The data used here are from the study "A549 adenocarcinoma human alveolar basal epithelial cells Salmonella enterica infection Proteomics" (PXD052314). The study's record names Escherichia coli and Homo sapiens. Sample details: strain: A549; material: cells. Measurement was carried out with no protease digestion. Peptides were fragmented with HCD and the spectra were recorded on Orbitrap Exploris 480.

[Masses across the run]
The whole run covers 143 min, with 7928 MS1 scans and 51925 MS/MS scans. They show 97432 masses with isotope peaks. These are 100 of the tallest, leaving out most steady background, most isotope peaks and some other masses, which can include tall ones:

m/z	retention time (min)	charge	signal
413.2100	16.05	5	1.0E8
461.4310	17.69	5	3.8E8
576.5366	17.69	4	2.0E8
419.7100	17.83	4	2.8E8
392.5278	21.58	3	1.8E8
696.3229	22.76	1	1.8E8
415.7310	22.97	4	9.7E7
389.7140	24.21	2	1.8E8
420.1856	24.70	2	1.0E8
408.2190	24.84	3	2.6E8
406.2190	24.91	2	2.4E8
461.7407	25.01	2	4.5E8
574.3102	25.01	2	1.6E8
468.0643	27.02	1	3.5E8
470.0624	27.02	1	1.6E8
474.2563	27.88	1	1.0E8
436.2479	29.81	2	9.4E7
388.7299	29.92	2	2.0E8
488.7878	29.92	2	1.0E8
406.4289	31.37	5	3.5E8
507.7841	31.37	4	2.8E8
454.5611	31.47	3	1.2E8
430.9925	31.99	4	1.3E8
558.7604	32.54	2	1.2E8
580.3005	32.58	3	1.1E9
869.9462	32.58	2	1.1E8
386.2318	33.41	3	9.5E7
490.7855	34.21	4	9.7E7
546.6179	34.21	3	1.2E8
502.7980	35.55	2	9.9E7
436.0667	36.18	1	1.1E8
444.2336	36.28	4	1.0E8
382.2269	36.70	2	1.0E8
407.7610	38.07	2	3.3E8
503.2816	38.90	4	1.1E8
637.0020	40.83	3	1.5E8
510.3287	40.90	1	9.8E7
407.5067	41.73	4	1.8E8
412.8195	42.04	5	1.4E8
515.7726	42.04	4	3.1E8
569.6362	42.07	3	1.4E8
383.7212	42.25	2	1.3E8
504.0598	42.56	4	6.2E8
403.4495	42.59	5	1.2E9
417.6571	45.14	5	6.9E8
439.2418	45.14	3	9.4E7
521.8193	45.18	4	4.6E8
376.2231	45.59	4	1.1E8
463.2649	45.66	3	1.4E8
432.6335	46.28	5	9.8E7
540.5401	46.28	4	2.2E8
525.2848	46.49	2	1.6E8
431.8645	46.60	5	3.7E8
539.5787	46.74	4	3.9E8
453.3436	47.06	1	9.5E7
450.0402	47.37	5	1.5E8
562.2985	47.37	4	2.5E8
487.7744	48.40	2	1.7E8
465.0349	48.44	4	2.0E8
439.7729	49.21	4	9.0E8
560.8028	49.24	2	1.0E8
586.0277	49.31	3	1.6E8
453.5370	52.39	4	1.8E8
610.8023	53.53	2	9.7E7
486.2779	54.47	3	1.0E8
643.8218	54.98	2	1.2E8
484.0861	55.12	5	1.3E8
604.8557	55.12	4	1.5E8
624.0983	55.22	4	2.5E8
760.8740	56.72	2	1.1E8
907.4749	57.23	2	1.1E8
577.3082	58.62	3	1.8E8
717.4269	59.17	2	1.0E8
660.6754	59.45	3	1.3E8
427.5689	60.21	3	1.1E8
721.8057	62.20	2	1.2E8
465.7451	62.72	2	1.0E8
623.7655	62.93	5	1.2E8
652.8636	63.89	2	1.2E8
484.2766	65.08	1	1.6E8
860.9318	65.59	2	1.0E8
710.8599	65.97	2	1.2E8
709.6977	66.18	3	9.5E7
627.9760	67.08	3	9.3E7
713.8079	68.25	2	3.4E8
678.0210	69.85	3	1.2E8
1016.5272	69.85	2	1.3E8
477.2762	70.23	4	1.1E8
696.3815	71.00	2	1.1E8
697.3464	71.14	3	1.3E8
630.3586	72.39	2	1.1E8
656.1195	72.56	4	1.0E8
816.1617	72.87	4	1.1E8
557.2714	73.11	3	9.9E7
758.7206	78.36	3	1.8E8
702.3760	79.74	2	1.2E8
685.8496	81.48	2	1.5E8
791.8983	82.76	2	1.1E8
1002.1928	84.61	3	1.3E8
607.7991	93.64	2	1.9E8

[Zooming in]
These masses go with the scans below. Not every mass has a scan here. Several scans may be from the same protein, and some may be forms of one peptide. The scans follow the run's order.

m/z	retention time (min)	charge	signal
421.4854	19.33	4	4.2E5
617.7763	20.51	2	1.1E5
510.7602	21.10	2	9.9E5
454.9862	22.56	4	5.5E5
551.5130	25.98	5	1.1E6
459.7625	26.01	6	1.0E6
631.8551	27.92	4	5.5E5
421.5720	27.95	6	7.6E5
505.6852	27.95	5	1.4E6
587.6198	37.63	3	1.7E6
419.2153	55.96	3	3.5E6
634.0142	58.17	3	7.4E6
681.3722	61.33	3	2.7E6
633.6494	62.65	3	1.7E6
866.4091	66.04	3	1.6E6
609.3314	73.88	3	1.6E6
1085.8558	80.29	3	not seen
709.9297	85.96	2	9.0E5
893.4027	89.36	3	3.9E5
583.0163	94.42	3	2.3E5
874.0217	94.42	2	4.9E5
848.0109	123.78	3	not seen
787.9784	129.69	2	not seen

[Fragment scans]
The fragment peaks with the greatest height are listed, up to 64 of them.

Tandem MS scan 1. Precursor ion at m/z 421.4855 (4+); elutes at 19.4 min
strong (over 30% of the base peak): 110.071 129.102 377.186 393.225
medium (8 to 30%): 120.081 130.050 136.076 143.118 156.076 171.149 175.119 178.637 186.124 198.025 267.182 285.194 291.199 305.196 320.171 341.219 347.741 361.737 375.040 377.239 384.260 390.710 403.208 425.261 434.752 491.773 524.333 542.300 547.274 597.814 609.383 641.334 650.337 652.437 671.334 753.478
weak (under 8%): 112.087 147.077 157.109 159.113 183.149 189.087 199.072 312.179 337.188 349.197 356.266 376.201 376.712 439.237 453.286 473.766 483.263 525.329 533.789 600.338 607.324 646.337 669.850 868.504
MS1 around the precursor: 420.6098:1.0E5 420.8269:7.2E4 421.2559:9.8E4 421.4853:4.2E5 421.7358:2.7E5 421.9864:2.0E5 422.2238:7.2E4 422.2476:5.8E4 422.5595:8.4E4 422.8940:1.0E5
Suggested sequence: GKVVSETNDTKVLRH (0.99)
From: Keratin, type I cytoskeletal 18 (KRT18, P05783) (or a close relative)
Explained peaks: 110.071 imm H, 112.087 imm R-NH3, 156.076 y1, 186.124 b2, 267.182 b3-H2O, 285.194 b3, 312.179 y2, 356.266 a4, 377.239 y6++, 384.260 b4, 425.261 y3, 434.752 y7++, 453.286 b5-H2O, 483.263 y8-NH3++, 491.773 y8++, 524.333 y4, 533.789 y9-NH3++, 542.300 y9++, 597.814 y10-H2O++, 600.338 b6, 641.334 y11-H2O++, 650.337 y11++, 652.437 y5, 753.478 y6, 868.504 y7

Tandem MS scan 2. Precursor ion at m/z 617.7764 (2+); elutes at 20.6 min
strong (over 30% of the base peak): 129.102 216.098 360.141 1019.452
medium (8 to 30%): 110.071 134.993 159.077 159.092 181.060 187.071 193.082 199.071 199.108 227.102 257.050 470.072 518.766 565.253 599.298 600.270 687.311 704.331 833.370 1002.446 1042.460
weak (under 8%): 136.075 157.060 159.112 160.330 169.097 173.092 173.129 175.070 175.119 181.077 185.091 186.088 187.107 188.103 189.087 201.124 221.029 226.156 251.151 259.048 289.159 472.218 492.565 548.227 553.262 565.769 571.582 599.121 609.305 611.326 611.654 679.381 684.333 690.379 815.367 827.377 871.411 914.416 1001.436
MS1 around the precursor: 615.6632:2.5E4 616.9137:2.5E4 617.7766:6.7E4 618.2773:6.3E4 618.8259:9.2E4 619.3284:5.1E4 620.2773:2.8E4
Suggested sequence: SQWERPSGNSS (0.99)
From: Putative PIN1-like protein (PIN1P1, O15428) (or a close relative)
Explained peaks: 159.092 imm W, 175.070 y2-H2O, 185.091 int PS, 188.103 a2, 193.082 y2, 199.071 b2-NH3, 216.098 b2, 548.227 y6, 565.253 b10++, 687.311 b5, 704.331 y7, 815.367 y8-H2O, 833.370 y8, 871.411 b7, 1001.436 y9-H2O, 1002.446 y9-NH3, 1019.452 y9, 1042.460 b9

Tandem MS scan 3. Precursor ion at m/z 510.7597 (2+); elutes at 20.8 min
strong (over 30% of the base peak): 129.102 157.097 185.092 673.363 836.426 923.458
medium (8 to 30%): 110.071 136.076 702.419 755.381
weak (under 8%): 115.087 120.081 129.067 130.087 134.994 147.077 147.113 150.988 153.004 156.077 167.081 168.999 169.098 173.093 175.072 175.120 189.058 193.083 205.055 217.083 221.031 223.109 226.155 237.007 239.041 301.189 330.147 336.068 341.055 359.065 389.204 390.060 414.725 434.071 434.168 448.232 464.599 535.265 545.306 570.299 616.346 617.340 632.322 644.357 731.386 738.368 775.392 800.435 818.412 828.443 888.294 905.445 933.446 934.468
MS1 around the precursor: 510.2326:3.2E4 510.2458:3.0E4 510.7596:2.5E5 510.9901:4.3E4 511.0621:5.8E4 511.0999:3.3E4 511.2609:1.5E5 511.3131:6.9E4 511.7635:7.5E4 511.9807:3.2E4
Suggested sequence: PSYGARPVSS (0.99)
From: Keratin, type I cytoskeletal 18 (KRT18, P05783) (or a close relative)
Explained peaks: 129.067 int GA, 136.076 imm Y, 157.097 a2, 167.081 b2-H2O, 175.072 y2-H2O, 185.092 b2, 193.083 y2, 330.147 b3-H2O, 389.204 y4, 414.725 b8++, 448.232 int YGAR, 545.306 y5, 616.346 y6, 632.322 b6, 673.363 y7, 818.412 y8-H2O, 828.443 b8, 836.426 y8, 905.445 y9-H2O, 923.458 y9

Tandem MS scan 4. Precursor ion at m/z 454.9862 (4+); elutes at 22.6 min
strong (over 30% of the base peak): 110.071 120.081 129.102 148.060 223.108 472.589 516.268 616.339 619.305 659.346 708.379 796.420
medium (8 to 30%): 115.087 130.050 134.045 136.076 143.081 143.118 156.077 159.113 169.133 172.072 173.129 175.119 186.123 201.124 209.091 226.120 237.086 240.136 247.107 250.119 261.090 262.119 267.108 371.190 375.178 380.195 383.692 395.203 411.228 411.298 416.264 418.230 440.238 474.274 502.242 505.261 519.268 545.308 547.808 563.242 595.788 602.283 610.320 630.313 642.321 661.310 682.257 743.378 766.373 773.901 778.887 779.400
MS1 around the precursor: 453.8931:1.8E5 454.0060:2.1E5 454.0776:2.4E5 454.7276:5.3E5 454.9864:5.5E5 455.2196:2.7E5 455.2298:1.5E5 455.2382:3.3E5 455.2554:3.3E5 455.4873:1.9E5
Suggested sequence: NGVMPSHFSRGSKSVAR (0.98)
From: Small ribosomal subunit protein eS19 (RPS19, P39019)
Explained peaks: 110.071 imm H, 120.081 imm F, 172.072 b2, 175.119 y1, 411.228 y11+++, 440.238 y12+++, 472.589 y13+++, 474.274 y9++, 516.268 y14+++, 547.808 y10++, 616.339 y11++, 708.379 y13++, 773.901 y14++
Probable second peptide in the scan: AAFNSGKVD (2+), giving 134.045 y1, 143.081 b2, 418.230 y4, 505.261 y5, 619.305 y6, 766.373 y7

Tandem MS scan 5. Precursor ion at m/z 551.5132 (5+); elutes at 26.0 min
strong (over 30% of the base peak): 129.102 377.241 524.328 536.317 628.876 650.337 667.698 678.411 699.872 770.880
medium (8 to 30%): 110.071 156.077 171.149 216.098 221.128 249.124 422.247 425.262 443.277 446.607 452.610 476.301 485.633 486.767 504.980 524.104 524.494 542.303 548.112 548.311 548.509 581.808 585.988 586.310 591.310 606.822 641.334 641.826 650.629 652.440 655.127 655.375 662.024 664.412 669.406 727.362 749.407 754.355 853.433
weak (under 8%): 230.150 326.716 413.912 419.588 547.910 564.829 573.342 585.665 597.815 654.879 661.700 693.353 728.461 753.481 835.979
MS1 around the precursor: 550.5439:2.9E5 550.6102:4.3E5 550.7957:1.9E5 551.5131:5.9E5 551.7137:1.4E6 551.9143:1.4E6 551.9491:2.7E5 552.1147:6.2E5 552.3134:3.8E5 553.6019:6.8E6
Compared with scan 1, this peptide measures about 1070.62 Da heavier. The peaks in common include scan 1's y1, y3, y4, y6, y6++, y9++ and y11++.
Suggested sequence: KTTTRRIVDGKVVSETNDTKVLRH (0.99)
From: Keratin, type I cytoskeletal 18 (KRT18, P05783) (or a close relative)
Explained peaks: 110.071 imm H, 156.077 y1, 216.098 int TN, 230.150 b2, 326.716 y5++, 377.241 y6++, 419.588 b11+++, 425.262 y3, 452.610 b12+++, 485.633 b13+++, 524.328 y4, 536.317 b9++, 542.303 y9++, 547.910 precursor-H2O^5, 548.112 precursor-NH3^5, 548.311 precursor-NH3^5 13C, 548.509 precursor-NH3^5 13C2, 564.829 b10++, 597.815 y10-H2O++, 606.822 y10++, 628.876 b11++, 641.334 y11-H2O++, 641.826 y11-NH3++, 650.337 y11++, 667.698 b18+++, 669.406 b12-H2O++, 678.411 b12++, 699.872 y12++, 749.407 y13++, 753.481 y6, 835.979 b15++

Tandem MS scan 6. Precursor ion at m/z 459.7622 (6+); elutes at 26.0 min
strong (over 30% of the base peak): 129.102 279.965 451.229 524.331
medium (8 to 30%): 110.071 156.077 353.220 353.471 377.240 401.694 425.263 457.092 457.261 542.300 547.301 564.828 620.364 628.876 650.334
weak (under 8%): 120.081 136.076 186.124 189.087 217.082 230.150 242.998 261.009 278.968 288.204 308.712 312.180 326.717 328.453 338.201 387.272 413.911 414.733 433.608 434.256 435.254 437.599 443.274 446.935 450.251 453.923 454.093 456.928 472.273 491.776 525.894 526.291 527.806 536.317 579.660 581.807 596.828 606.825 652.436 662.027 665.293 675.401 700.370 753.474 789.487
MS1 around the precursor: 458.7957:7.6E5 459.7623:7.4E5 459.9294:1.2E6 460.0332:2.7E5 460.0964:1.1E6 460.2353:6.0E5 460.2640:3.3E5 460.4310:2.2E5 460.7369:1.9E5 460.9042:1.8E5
Same neutral mass as scan 5, in a different charge state and at about the same time. Shared peaks include scan 5's y3, y4, y5++, y6, y6++, y9++, y10++ and y11++.
Suggested sequence: KTTTRRIVDGKVVSETNDTKVLRH (0.99)
From: Keratin, type I cytoskeletal 18 (KRT18, P05783) (or a close relative)
Explained peaks: 110.071 imm H, 156.077 y1, 230.150 b2, 312.180 y2, 326.717 y5++, 377.240 y6++, 425.263 y3, 456.928 precursor-NH3^6, 457.092 precursor-NH3^6 13C, 457.261 precursor-NH3^6 13C2, 491.776 y8++, 524.331 y4, 527.806 b9-NH3++, 536.317 b9++, 542.300 y9++, 564.828 b10++, 606.825 y10++, 620.364 b11-NH3++, 628.876 b11++, 650.334 y11++, 753.474 y6

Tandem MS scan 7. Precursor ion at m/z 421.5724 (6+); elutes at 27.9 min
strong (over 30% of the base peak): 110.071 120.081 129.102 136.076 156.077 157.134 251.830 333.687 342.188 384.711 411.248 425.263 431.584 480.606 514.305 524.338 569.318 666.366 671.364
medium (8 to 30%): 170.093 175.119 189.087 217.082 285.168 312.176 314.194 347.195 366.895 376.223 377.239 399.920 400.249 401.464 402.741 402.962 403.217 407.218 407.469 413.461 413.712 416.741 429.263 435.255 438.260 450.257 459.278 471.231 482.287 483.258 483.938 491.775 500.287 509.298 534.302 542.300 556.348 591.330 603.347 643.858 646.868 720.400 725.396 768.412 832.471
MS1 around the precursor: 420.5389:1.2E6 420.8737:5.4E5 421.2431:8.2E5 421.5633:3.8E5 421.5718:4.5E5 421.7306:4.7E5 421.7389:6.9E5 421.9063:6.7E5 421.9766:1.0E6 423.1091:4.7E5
Relative to scan 6, the neutral mass is about 229.14 Da lighter. The peaks in common include that scan's y1, y2, y3, y6++, y8++ and y9++. Moved by the same mass, divided by the ion's charge: scan 6's b10++ to 450.257 (b8++ here), b11++ to 514.305 (b9++ here).
Suggested sequence: TTRRIVDGKVVSETNDTKVLRH (0.99)
From: Keratin, type I cytoskeletal 18 (KRT18, P05783) (or a close relative)
Explained peaks: 110.071 imm H, 156.077 y1, 251.830 y6+++, 312.176 y2, 376.223 b10+++, 377.239 y6++, 425.263 y3, 438.260 b12+++, 450.257 b8++, 483.258 y8-NH3++, 491.775 y8++, 514.305 b9++, 542.300 y9++

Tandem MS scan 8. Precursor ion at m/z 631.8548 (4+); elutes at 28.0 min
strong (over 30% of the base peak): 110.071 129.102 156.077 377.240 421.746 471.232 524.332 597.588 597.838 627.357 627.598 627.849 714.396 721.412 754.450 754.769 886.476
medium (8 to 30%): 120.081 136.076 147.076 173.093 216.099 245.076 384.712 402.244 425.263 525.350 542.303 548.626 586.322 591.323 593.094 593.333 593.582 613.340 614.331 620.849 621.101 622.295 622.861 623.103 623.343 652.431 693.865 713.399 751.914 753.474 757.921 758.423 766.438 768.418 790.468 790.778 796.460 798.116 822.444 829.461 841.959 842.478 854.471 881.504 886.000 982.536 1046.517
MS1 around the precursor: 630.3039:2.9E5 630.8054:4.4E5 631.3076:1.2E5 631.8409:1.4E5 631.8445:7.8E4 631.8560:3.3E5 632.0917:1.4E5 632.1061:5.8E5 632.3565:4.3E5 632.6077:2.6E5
The same neutral mass as scan 7, in a different charge state and at about the same time. Recurring here: that scan's y1, y3, y6++ and y9++.
Suggested sequence: TTRRIVDGKVVSETNDTKVLRH (0.90)
From: Keratin, type I cytoskeletal 18 (KRT18, P05783) (or a close relative)
Explained peaks: 110.071 imm H, 156.077 y1, 377.240 y6++, 421.746 b7++, 425.263 y3, 524.332 y4, 542.303 y9++, 591.323 b16+++, 627.357 precursor-H2O++++, 627.598 precursor-NH3++++, 627.849 precursor-NH3++++ 13C, 652.431 y5, 721.412 b13++, 753.474 y6, 841.959 y15++, 842.478 b7, 881.504 b8-H2O, 886.476 b16++, 982.536 y8

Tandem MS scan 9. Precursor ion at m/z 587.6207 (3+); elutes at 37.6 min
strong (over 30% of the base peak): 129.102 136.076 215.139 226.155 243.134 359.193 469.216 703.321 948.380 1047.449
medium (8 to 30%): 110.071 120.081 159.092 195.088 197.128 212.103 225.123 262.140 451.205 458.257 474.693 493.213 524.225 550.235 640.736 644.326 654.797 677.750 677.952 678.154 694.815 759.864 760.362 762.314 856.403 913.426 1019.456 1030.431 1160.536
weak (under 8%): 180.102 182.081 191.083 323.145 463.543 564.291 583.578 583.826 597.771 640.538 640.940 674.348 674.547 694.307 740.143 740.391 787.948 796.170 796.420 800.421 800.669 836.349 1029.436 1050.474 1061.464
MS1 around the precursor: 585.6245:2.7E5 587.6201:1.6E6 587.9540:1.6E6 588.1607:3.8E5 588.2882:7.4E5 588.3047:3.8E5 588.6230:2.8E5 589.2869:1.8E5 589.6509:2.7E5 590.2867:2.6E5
Suggested sequence: ELLPNSGHGPDGEVPKD (0.99)
From: Interferon regulatory factor 3 (IRF3, Q14653)
Explained peaks: 110.071 imm H, 180.102 y3++, 195.088 int GH, 197.128 int VP, 212.103 int PN, 215.139 a2, 225.123 b2-H2O, 226.155 int PK, 243.134 b2, 262.140 y2, 359.193 y3, 458.257 y4, 469.216 y14+++, 493.213 int PNSGH, 550.235 int PNSGHG, 597.771 y12++, 644.326 y6, 654.797 y13++, 694.815 y14-NH3++, 703.321 y14++, 759.864 y15++, 760.362 y15++ 13C, 856.403 y8, 913.426 y9

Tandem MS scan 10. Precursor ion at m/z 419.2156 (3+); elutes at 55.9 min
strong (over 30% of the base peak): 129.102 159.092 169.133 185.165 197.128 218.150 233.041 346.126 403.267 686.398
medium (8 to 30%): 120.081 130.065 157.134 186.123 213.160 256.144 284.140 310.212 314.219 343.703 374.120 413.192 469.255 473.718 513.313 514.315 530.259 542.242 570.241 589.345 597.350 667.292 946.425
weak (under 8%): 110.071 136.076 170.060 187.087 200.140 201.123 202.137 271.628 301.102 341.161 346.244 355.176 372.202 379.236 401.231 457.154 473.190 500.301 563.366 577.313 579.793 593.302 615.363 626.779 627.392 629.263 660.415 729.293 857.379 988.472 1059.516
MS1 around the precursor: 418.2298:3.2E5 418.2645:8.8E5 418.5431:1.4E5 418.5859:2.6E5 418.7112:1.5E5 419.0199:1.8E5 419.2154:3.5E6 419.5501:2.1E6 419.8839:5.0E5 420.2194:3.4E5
Suggested sequence: PVLAAHVFSGEE (0.60)
From: Equilibrative nucleoside transporter 3 (SLC29A3, Q9BZD2), if the peptide is right
Explained peaks: 110.071 imm H, 120.081 imm F, 169.133 a2, 197.128 b2, 310.212 b3, 473.718 y9++, 530.259 y10++, 579.793 y11++, 589.345 b6, 667.292 y6, 857.379 y8-H2O, 946.425 y9, 1059.516 y10

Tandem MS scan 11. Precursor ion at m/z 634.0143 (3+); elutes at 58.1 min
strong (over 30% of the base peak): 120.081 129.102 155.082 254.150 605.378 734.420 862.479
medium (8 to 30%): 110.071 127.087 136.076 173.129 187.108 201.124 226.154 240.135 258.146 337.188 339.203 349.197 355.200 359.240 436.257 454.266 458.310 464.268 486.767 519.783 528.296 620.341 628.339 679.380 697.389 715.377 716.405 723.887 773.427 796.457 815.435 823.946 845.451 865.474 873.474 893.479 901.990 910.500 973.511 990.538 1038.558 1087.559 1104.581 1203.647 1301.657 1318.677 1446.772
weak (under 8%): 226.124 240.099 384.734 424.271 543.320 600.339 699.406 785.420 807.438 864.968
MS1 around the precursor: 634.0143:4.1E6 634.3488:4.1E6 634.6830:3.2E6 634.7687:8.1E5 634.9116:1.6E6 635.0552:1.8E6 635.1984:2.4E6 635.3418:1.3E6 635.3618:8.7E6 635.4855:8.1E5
Suggested sequence: PGVTVKDVNQQEFVRAL (0.99)
From: Small ribosomal subunit protein eS19 (RPS19, P39019)
Explained peaks: 120.081 imm F, 127.087 a2, 155.082 b2, 173.129 int VT-CO, 201.124 int VT, 226.154 a3, 240.135 int GVT-H2O, 254.150 b3, 258.146 int GVT, 337.188 b4-H2O, 349.197 b7++, 355.200 b4, 359.240 y3, 436.257 b5-H2O, 454.266 b5, 458.310 y4, 486.767 y8-H2O++, 519.783 b10++, 605.378 y5, 628.339 precursor-NH3+++, 679.380 b7-H2O, 697.389 b7, 715.377 y12-NH3++, 716.405 y6-H2O, 723.887 y12++, 734.420 y6, 773.427 y13++, 796.457 b8, 815.435 y14-NH3++, 823.946 y14++, 845.451 y7-NH3, 862.479 y7, 864.968 y15-NH3++, 865.474 y15-NH3++ 13C, 873.474 y15++, 893.479 b9-NH3, 901.990 y16++, 910.500 b9, 973.511 y8-NH3, 990.538 y8, 1038.558 b10, 1087.559 y9-NH3, 1104.581 y9, 1203.647 y10, 1301.657 y11-NH3, 1318.677 y11, 1446.772 y12

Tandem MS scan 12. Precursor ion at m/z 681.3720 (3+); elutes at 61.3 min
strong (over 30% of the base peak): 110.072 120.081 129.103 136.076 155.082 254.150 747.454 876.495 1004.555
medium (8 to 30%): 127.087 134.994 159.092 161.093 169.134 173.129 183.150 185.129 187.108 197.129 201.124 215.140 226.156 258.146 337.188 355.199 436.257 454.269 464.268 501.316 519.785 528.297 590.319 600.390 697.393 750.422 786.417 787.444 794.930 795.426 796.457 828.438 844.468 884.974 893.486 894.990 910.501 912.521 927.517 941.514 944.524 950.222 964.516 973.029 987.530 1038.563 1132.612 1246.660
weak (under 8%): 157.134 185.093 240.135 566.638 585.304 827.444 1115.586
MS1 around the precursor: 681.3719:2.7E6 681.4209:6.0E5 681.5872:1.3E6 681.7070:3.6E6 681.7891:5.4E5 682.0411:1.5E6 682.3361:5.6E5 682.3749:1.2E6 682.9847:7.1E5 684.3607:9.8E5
Against scan 11, the neutral mass is about 142.07 Da heavier. Shared peaks include that scan's b3, b4, b5, b7, b8, b9, b10 and b10++. Moved by the same mass: scan 11's y3 to 501.316 (y5 here), y4 to 600.390 (y6 here), y5 to 747.454 (y7 here), y6 to 876.495 (y8 here), y7 to 1004.555 (y9 here).
Suggested sequence: PGVTVKDVNQQEFVRALAA (0.99)
From: Small ribosomal subunit protein eS19 (RPS19, P39019)
Explained peaks: 120.081 imm F, 127.087 a2, 155.082 b2, 157.134 int AL-CO, 161.093 y2, 173.129 int VT-CO, 185.129 int AL, 201.124 int VT, 226.156 a3, 240.135 int GVT-H2O, 254.150 b3, 258.146 int GVT, 337.188 b4-H2O, 355.199 b4, 436.257 b5-H2O, 454.269 b5, 501.316 y5, 519.785 b10++, 600.390 y6, 697.393 b7, 747.454 y7, 786.417 y14-NH3++, 794.930 y14++, 795.426 y14++ 13C, 796.457 b8, 844.468 y15++, 876.495 y8, 884.974 b16++, 893.486 b9-NH3, 894.990 y16++, 910.501 b9, 941.514 b17++, 944.524 y17++, 964.516 y18-NH3++, 973.029 y18++, 987.530 y9-NH3, 1004.555 y9, 1038.563 b10, 1115.586 y10-NH3, 1132.612 y10, 1246.660 y11

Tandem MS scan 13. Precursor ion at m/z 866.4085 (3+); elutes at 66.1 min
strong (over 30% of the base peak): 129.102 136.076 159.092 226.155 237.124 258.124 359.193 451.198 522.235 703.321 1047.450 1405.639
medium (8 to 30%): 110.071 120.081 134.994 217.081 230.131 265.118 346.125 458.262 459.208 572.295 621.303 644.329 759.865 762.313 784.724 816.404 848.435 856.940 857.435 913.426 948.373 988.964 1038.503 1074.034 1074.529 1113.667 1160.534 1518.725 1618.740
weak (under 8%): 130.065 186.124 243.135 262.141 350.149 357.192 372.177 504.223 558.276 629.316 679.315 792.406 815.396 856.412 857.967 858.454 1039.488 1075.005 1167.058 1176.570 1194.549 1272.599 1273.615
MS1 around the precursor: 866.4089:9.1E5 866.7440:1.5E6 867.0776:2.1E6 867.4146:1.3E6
Against scan 9, the neutral mass is about 836.36 Da heavier. The peaks in common include scan 9's y2, y3, y4, y6, y8, y9, y14++ and y15++.
Suggested sequence: TYWAVSEELLPNSGHGPDGEVPKD (0.99)
From: Interferon regulatory factor 3 (IRF3, Q14653)
Explained peaks: 110.071 imm H, 136.076 imm Y, 159.092 imm W, 217.081 int SE, 226.155 int PK, 230.131 int WA-CO, 237.124 a2, 243.135 int EL, 258.124 int WA, 262.141 y2, 265.118 b2, 346.125 int SEE, 350.149 int YW, 357.192 int WAV, 359.193 y3, 372.177 int EEL, 451.198 b3, 458.262 y4, 459.208 int SEEL, 504.223 b4-H2O, 522.235 b4, 621.303 b5, 644.329 y6, 703.321 y14++, 759.865 y15++, 816.404 y16++, 856.412 y8, 913.426 y9, 988.964 y19++, 1038.503 y20++, 1167.058 y22++, 1194.549 y12, 1405.639 y14, 1518.725 y15

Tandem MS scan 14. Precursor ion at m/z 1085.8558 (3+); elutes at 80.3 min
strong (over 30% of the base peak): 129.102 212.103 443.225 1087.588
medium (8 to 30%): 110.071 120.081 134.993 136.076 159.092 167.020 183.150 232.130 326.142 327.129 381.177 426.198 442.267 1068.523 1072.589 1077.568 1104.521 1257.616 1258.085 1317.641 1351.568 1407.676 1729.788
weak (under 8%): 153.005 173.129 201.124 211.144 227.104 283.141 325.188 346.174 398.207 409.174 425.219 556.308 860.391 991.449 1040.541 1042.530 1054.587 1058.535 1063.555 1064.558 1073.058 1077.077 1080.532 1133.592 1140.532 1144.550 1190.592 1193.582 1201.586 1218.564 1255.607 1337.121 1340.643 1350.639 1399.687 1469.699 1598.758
Suggested sequence: no confident match

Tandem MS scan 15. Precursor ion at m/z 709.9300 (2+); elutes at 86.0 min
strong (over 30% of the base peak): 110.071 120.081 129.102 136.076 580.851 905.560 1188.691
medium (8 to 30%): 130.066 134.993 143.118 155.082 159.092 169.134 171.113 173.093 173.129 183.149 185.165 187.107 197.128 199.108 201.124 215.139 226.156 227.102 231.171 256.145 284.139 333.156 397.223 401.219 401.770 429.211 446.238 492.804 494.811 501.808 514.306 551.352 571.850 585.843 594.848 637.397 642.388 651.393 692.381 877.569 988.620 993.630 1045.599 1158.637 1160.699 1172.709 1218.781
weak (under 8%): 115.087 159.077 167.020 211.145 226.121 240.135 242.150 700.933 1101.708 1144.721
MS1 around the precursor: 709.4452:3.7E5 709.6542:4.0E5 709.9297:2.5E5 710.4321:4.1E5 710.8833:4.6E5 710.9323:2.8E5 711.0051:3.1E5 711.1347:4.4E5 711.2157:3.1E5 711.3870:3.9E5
Suggested sequence: [+42.0106]-GTPKPRILPWLV (0.90)
From: Interferon regulatory factor 3 (IRF3, Q14653)
Explained peaks: 159.092 imm W, 173.093 a2, 231.171 y2, 397.223 int LPW, 492.804 b9-H2O++, 501.808 b9++, 514.306 y4, 585.843 b10-H2O++, 594.848 b10++, 642.388 b11-H2O++, 651.393 b11++, 700.933 precursor-H2O++, 877.569 a8, 905.560 b8, 993.630 y8, 1160.699 a10, 1188.691 b10, 1218.781 y10

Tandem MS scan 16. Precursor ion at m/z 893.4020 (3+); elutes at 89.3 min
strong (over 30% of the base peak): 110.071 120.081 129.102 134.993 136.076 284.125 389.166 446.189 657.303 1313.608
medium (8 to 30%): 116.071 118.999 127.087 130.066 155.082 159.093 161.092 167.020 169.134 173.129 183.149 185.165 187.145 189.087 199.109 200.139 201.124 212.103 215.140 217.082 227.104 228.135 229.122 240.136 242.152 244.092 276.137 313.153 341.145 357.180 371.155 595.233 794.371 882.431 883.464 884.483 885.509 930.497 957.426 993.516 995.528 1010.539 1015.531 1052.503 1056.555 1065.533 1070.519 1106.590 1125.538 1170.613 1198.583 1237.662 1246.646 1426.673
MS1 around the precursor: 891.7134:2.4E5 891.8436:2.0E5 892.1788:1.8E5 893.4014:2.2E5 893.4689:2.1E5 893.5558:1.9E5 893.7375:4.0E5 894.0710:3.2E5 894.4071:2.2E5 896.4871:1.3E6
Suggested sequence: TSDQYKAYLQDLVEGMDFQGPGES (0.90)
From: Interferon regulatory factor 3 (IRF3, Q14653)
Explained peaks: 120.081 imm F, 136.076 imm Y, 161.092 a2, 189.087 b2, 212.103 int GPG, 217.082 y2-H2O, 284.125 int PGE, 341.145 int GPGE, 357.180 int LQD, 371.155 y4-H2O, 389.166 y4, 446.189 y5, 595.233 b5, 657.303 b11++, 794.371 b7, 957.426 b8, 1052.503 b9-H2O, 1070.519 b9, 1198.583 b10, 1313.608 b11, 1426.673 b12

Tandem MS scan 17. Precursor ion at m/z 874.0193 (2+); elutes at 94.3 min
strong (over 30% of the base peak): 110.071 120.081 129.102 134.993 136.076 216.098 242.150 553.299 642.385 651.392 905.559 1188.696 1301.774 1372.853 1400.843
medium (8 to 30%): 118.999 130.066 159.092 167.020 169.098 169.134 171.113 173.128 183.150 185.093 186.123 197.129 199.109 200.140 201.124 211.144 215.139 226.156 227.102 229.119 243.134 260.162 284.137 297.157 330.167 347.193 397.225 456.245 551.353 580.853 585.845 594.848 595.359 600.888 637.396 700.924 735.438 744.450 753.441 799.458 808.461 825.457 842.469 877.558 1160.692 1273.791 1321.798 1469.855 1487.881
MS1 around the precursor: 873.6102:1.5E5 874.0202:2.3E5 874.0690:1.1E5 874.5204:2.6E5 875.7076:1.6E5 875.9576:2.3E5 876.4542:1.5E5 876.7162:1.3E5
Compared with scan 15, this peptide measures about 328.18 Da heavier. The peaks in common include scan 15's b8, b10, b10++ and b11++. Shifted by that mass: that scan's y4 to 842.469 (y7 here), y8 to 1321.798 (y11 here).
Suggested sequence: [+42.0106]-GTPKPRILPWLVSQL (0.99)
From: Interferon regulatory factor 3 (IRF3, Q14653)
Explained peaks: 159.092 imm W, 242.150 y2-H2O, 243.134 y2-NH3, 260.162 y2, 330.167 y3-NH3, 347.193 y3, 397.225 int LPW, 585.845 b10-H2O++, 594.848 b10++, 642.385 b11-H2O++, 651.392 b11++, 700.924 b12++, 735.438 b13-H2O++, 744.450 b13++, 799.458 b14-H2O++, 808.461 b14++, 825.457 y7-NH3, 842.469 y7, 877.558 a8, 905.559 b8, 1160.692 a10, 1188.696 b10, 1301.774 b11, 1321.798 y11, 1372.853 a12, 1400.843 b12, 1469.855 b13-H2O, 1487.881 b13

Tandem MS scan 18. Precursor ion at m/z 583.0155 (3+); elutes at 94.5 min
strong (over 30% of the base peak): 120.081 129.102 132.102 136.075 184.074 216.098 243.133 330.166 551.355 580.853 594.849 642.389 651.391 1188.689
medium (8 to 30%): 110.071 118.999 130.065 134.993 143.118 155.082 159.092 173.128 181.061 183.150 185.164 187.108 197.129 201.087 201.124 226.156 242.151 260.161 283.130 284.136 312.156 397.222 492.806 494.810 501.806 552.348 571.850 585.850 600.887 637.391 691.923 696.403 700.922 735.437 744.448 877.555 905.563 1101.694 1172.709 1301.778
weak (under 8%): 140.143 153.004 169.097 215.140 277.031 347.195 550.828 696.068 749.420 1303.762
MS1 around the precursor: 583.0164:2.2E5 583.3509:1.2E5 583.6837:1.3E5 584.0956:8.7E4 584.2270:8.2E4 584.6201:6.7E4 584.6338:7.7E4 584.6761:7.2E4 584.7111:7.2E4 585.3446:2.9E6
The same neutral mass as scan 17, in a different charge state and at about the same time. The peaks in common include scan 17's b10, b10++, b11, b11++, b12++, b13++, y2 and y3.
Suggested sequence: [+42.0106]-GTPKPRILPWLVSQL (0.99)
From: Interferon regulatory factor 3 (IRF3, Q14653)
Explained peaks: 132.102 y1, 159.092 imm W, 201.087 b2, 242.151 y2-H2O, 243.133 y2-NH3, 260.161 y2, 330.166 y3-NH3, 347.195 y3, 397.222 int LPW, 492.806 b9-H2O++, 501.806 b9++, 585.850 b10-H2O++, 594.849 b10++, 642.389 b11-H2O++, 651.391 b11++, 691.923 b12-H2O++, 700.922 b12++, 735.437 b13-H2O++, 744.448 b13++, 905.563 b8, 1188.689 b10, 1301.778 b11

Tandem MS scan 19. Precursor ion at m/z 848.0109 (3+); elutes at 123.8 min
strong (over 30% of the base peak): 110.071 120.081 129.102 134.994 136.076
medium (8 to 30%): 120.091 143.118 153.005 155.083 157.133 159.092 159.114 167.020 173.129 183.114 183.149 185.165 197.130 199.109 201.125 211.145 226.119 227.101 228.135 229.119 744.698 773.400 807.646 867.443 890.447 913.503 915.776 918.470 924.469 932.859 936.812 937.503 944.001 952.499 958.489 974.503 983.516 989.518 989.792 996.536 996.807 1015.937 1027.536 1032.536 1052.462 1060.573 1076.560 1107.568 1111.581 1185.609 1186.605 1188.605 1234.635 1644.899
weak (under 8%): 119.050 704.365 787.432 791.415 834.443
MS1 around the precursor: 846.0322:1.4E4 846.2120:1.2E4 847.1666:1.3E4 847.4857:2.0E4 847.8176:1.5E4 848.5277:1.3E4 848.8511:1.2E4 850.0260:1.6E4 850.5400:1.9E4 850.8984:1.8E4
Suggested sequence: unassigned

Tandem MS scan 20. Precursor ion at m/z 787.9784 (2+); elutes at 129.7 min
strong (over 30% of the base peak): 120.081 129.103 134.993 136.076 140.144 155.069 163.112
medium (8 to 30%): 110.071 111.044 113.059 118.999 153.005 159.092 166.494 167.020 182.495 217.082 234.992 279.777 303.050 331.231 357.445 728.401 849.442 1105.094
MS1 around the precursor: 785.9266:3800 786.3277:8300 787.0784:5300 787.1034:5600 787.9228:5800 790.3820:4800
Suggested sequence: no reliable match

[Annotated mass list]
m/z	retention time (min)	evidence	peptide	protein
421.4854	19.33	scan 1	GKVVSETNDTKVLRH	KRT18 (or a close relative)
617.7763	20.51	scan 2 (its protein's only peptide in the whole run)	SQWERPSGNSS	PIN1P1 (or a close relative) (rests on one peptide)
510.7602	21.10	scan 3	PSYGARPVSS	KRT18 (or a close relative)
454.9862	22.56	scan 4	NGVMPSHFSRGSKSVAR	RPS19
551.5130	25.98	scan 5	KTTTRRIVDGKVVSETNDTKVLRH	KRT18 (or a close relative)
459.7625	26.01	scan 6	KTTTRRIVDGKVVSETNDTKVLRH	KRT18 (or a close relative)
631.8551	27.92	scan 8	TTRRIVDGKVVSETNDTKVLRH	KRT18 (or a close relative)
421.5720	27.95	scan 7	TTRRIVDGKVVSETNDTKVLRH	KRT18 (or a close relative)
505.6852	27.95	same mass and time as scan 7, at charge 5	TTRRIVDGKVVSETNDTKVLRH	KRT18 (or a close relative)
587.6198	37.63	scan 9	ELLPNSGHGPDGEVPKD	IRF3
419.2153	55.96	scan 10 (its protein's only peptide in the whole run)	PVLAAHVFSGEE (uncertain)	SLC29A3, if the peptide is right (rests on one peptide)
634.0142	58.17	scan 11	PGVTVKDVNQQEFVRAL	RPS19
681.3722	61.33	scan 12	PGVTVKDVNQQEFVRALAA	RPS19
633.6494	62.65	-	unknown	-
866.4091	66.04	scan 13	TYWAVSEELLPNSGHGPDGEVPKD	IRF3
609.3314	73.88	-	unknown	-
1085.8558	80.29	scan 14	unknown	-
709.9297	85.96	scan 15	[+42.0106]-GTPKPRILPWLV	IRF3
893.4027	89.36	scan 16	TSDQYKAYLQDLVEGMDFQGPGES	IRF3
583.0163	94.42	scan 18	[+42.0106]-GTPKPRILPWLVSQL	IRF3
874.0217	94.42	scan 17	[+42.0106]-GTPKPRILPWLVSQL	IRF3
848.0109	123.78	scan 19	unknown	-
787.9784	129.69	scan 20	unknown	-

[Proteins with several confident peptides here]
- Scans 1, 3, 5, 6, 7 and 8: 4 peptides of Keratin, type I cytoskeletal 18 (KRT18, P05783). These scans cover residues 22-31 and 407-430 of its 430 residues.
- Scans 4, 11 and 12: 3 peptides of Small ribosomal subunit protein eS19 (RPS19, P39019). These scans cover residues 2-20 and 85-101 of its 145 residues.
- Scans 9, 13, 15, 16, 17 and 18: 5 peptides of Interferon regulatory factor 3 (IRF3, Q14653). These scans cover residues 2-16, 291-314 and 404-427 of its 427 residues.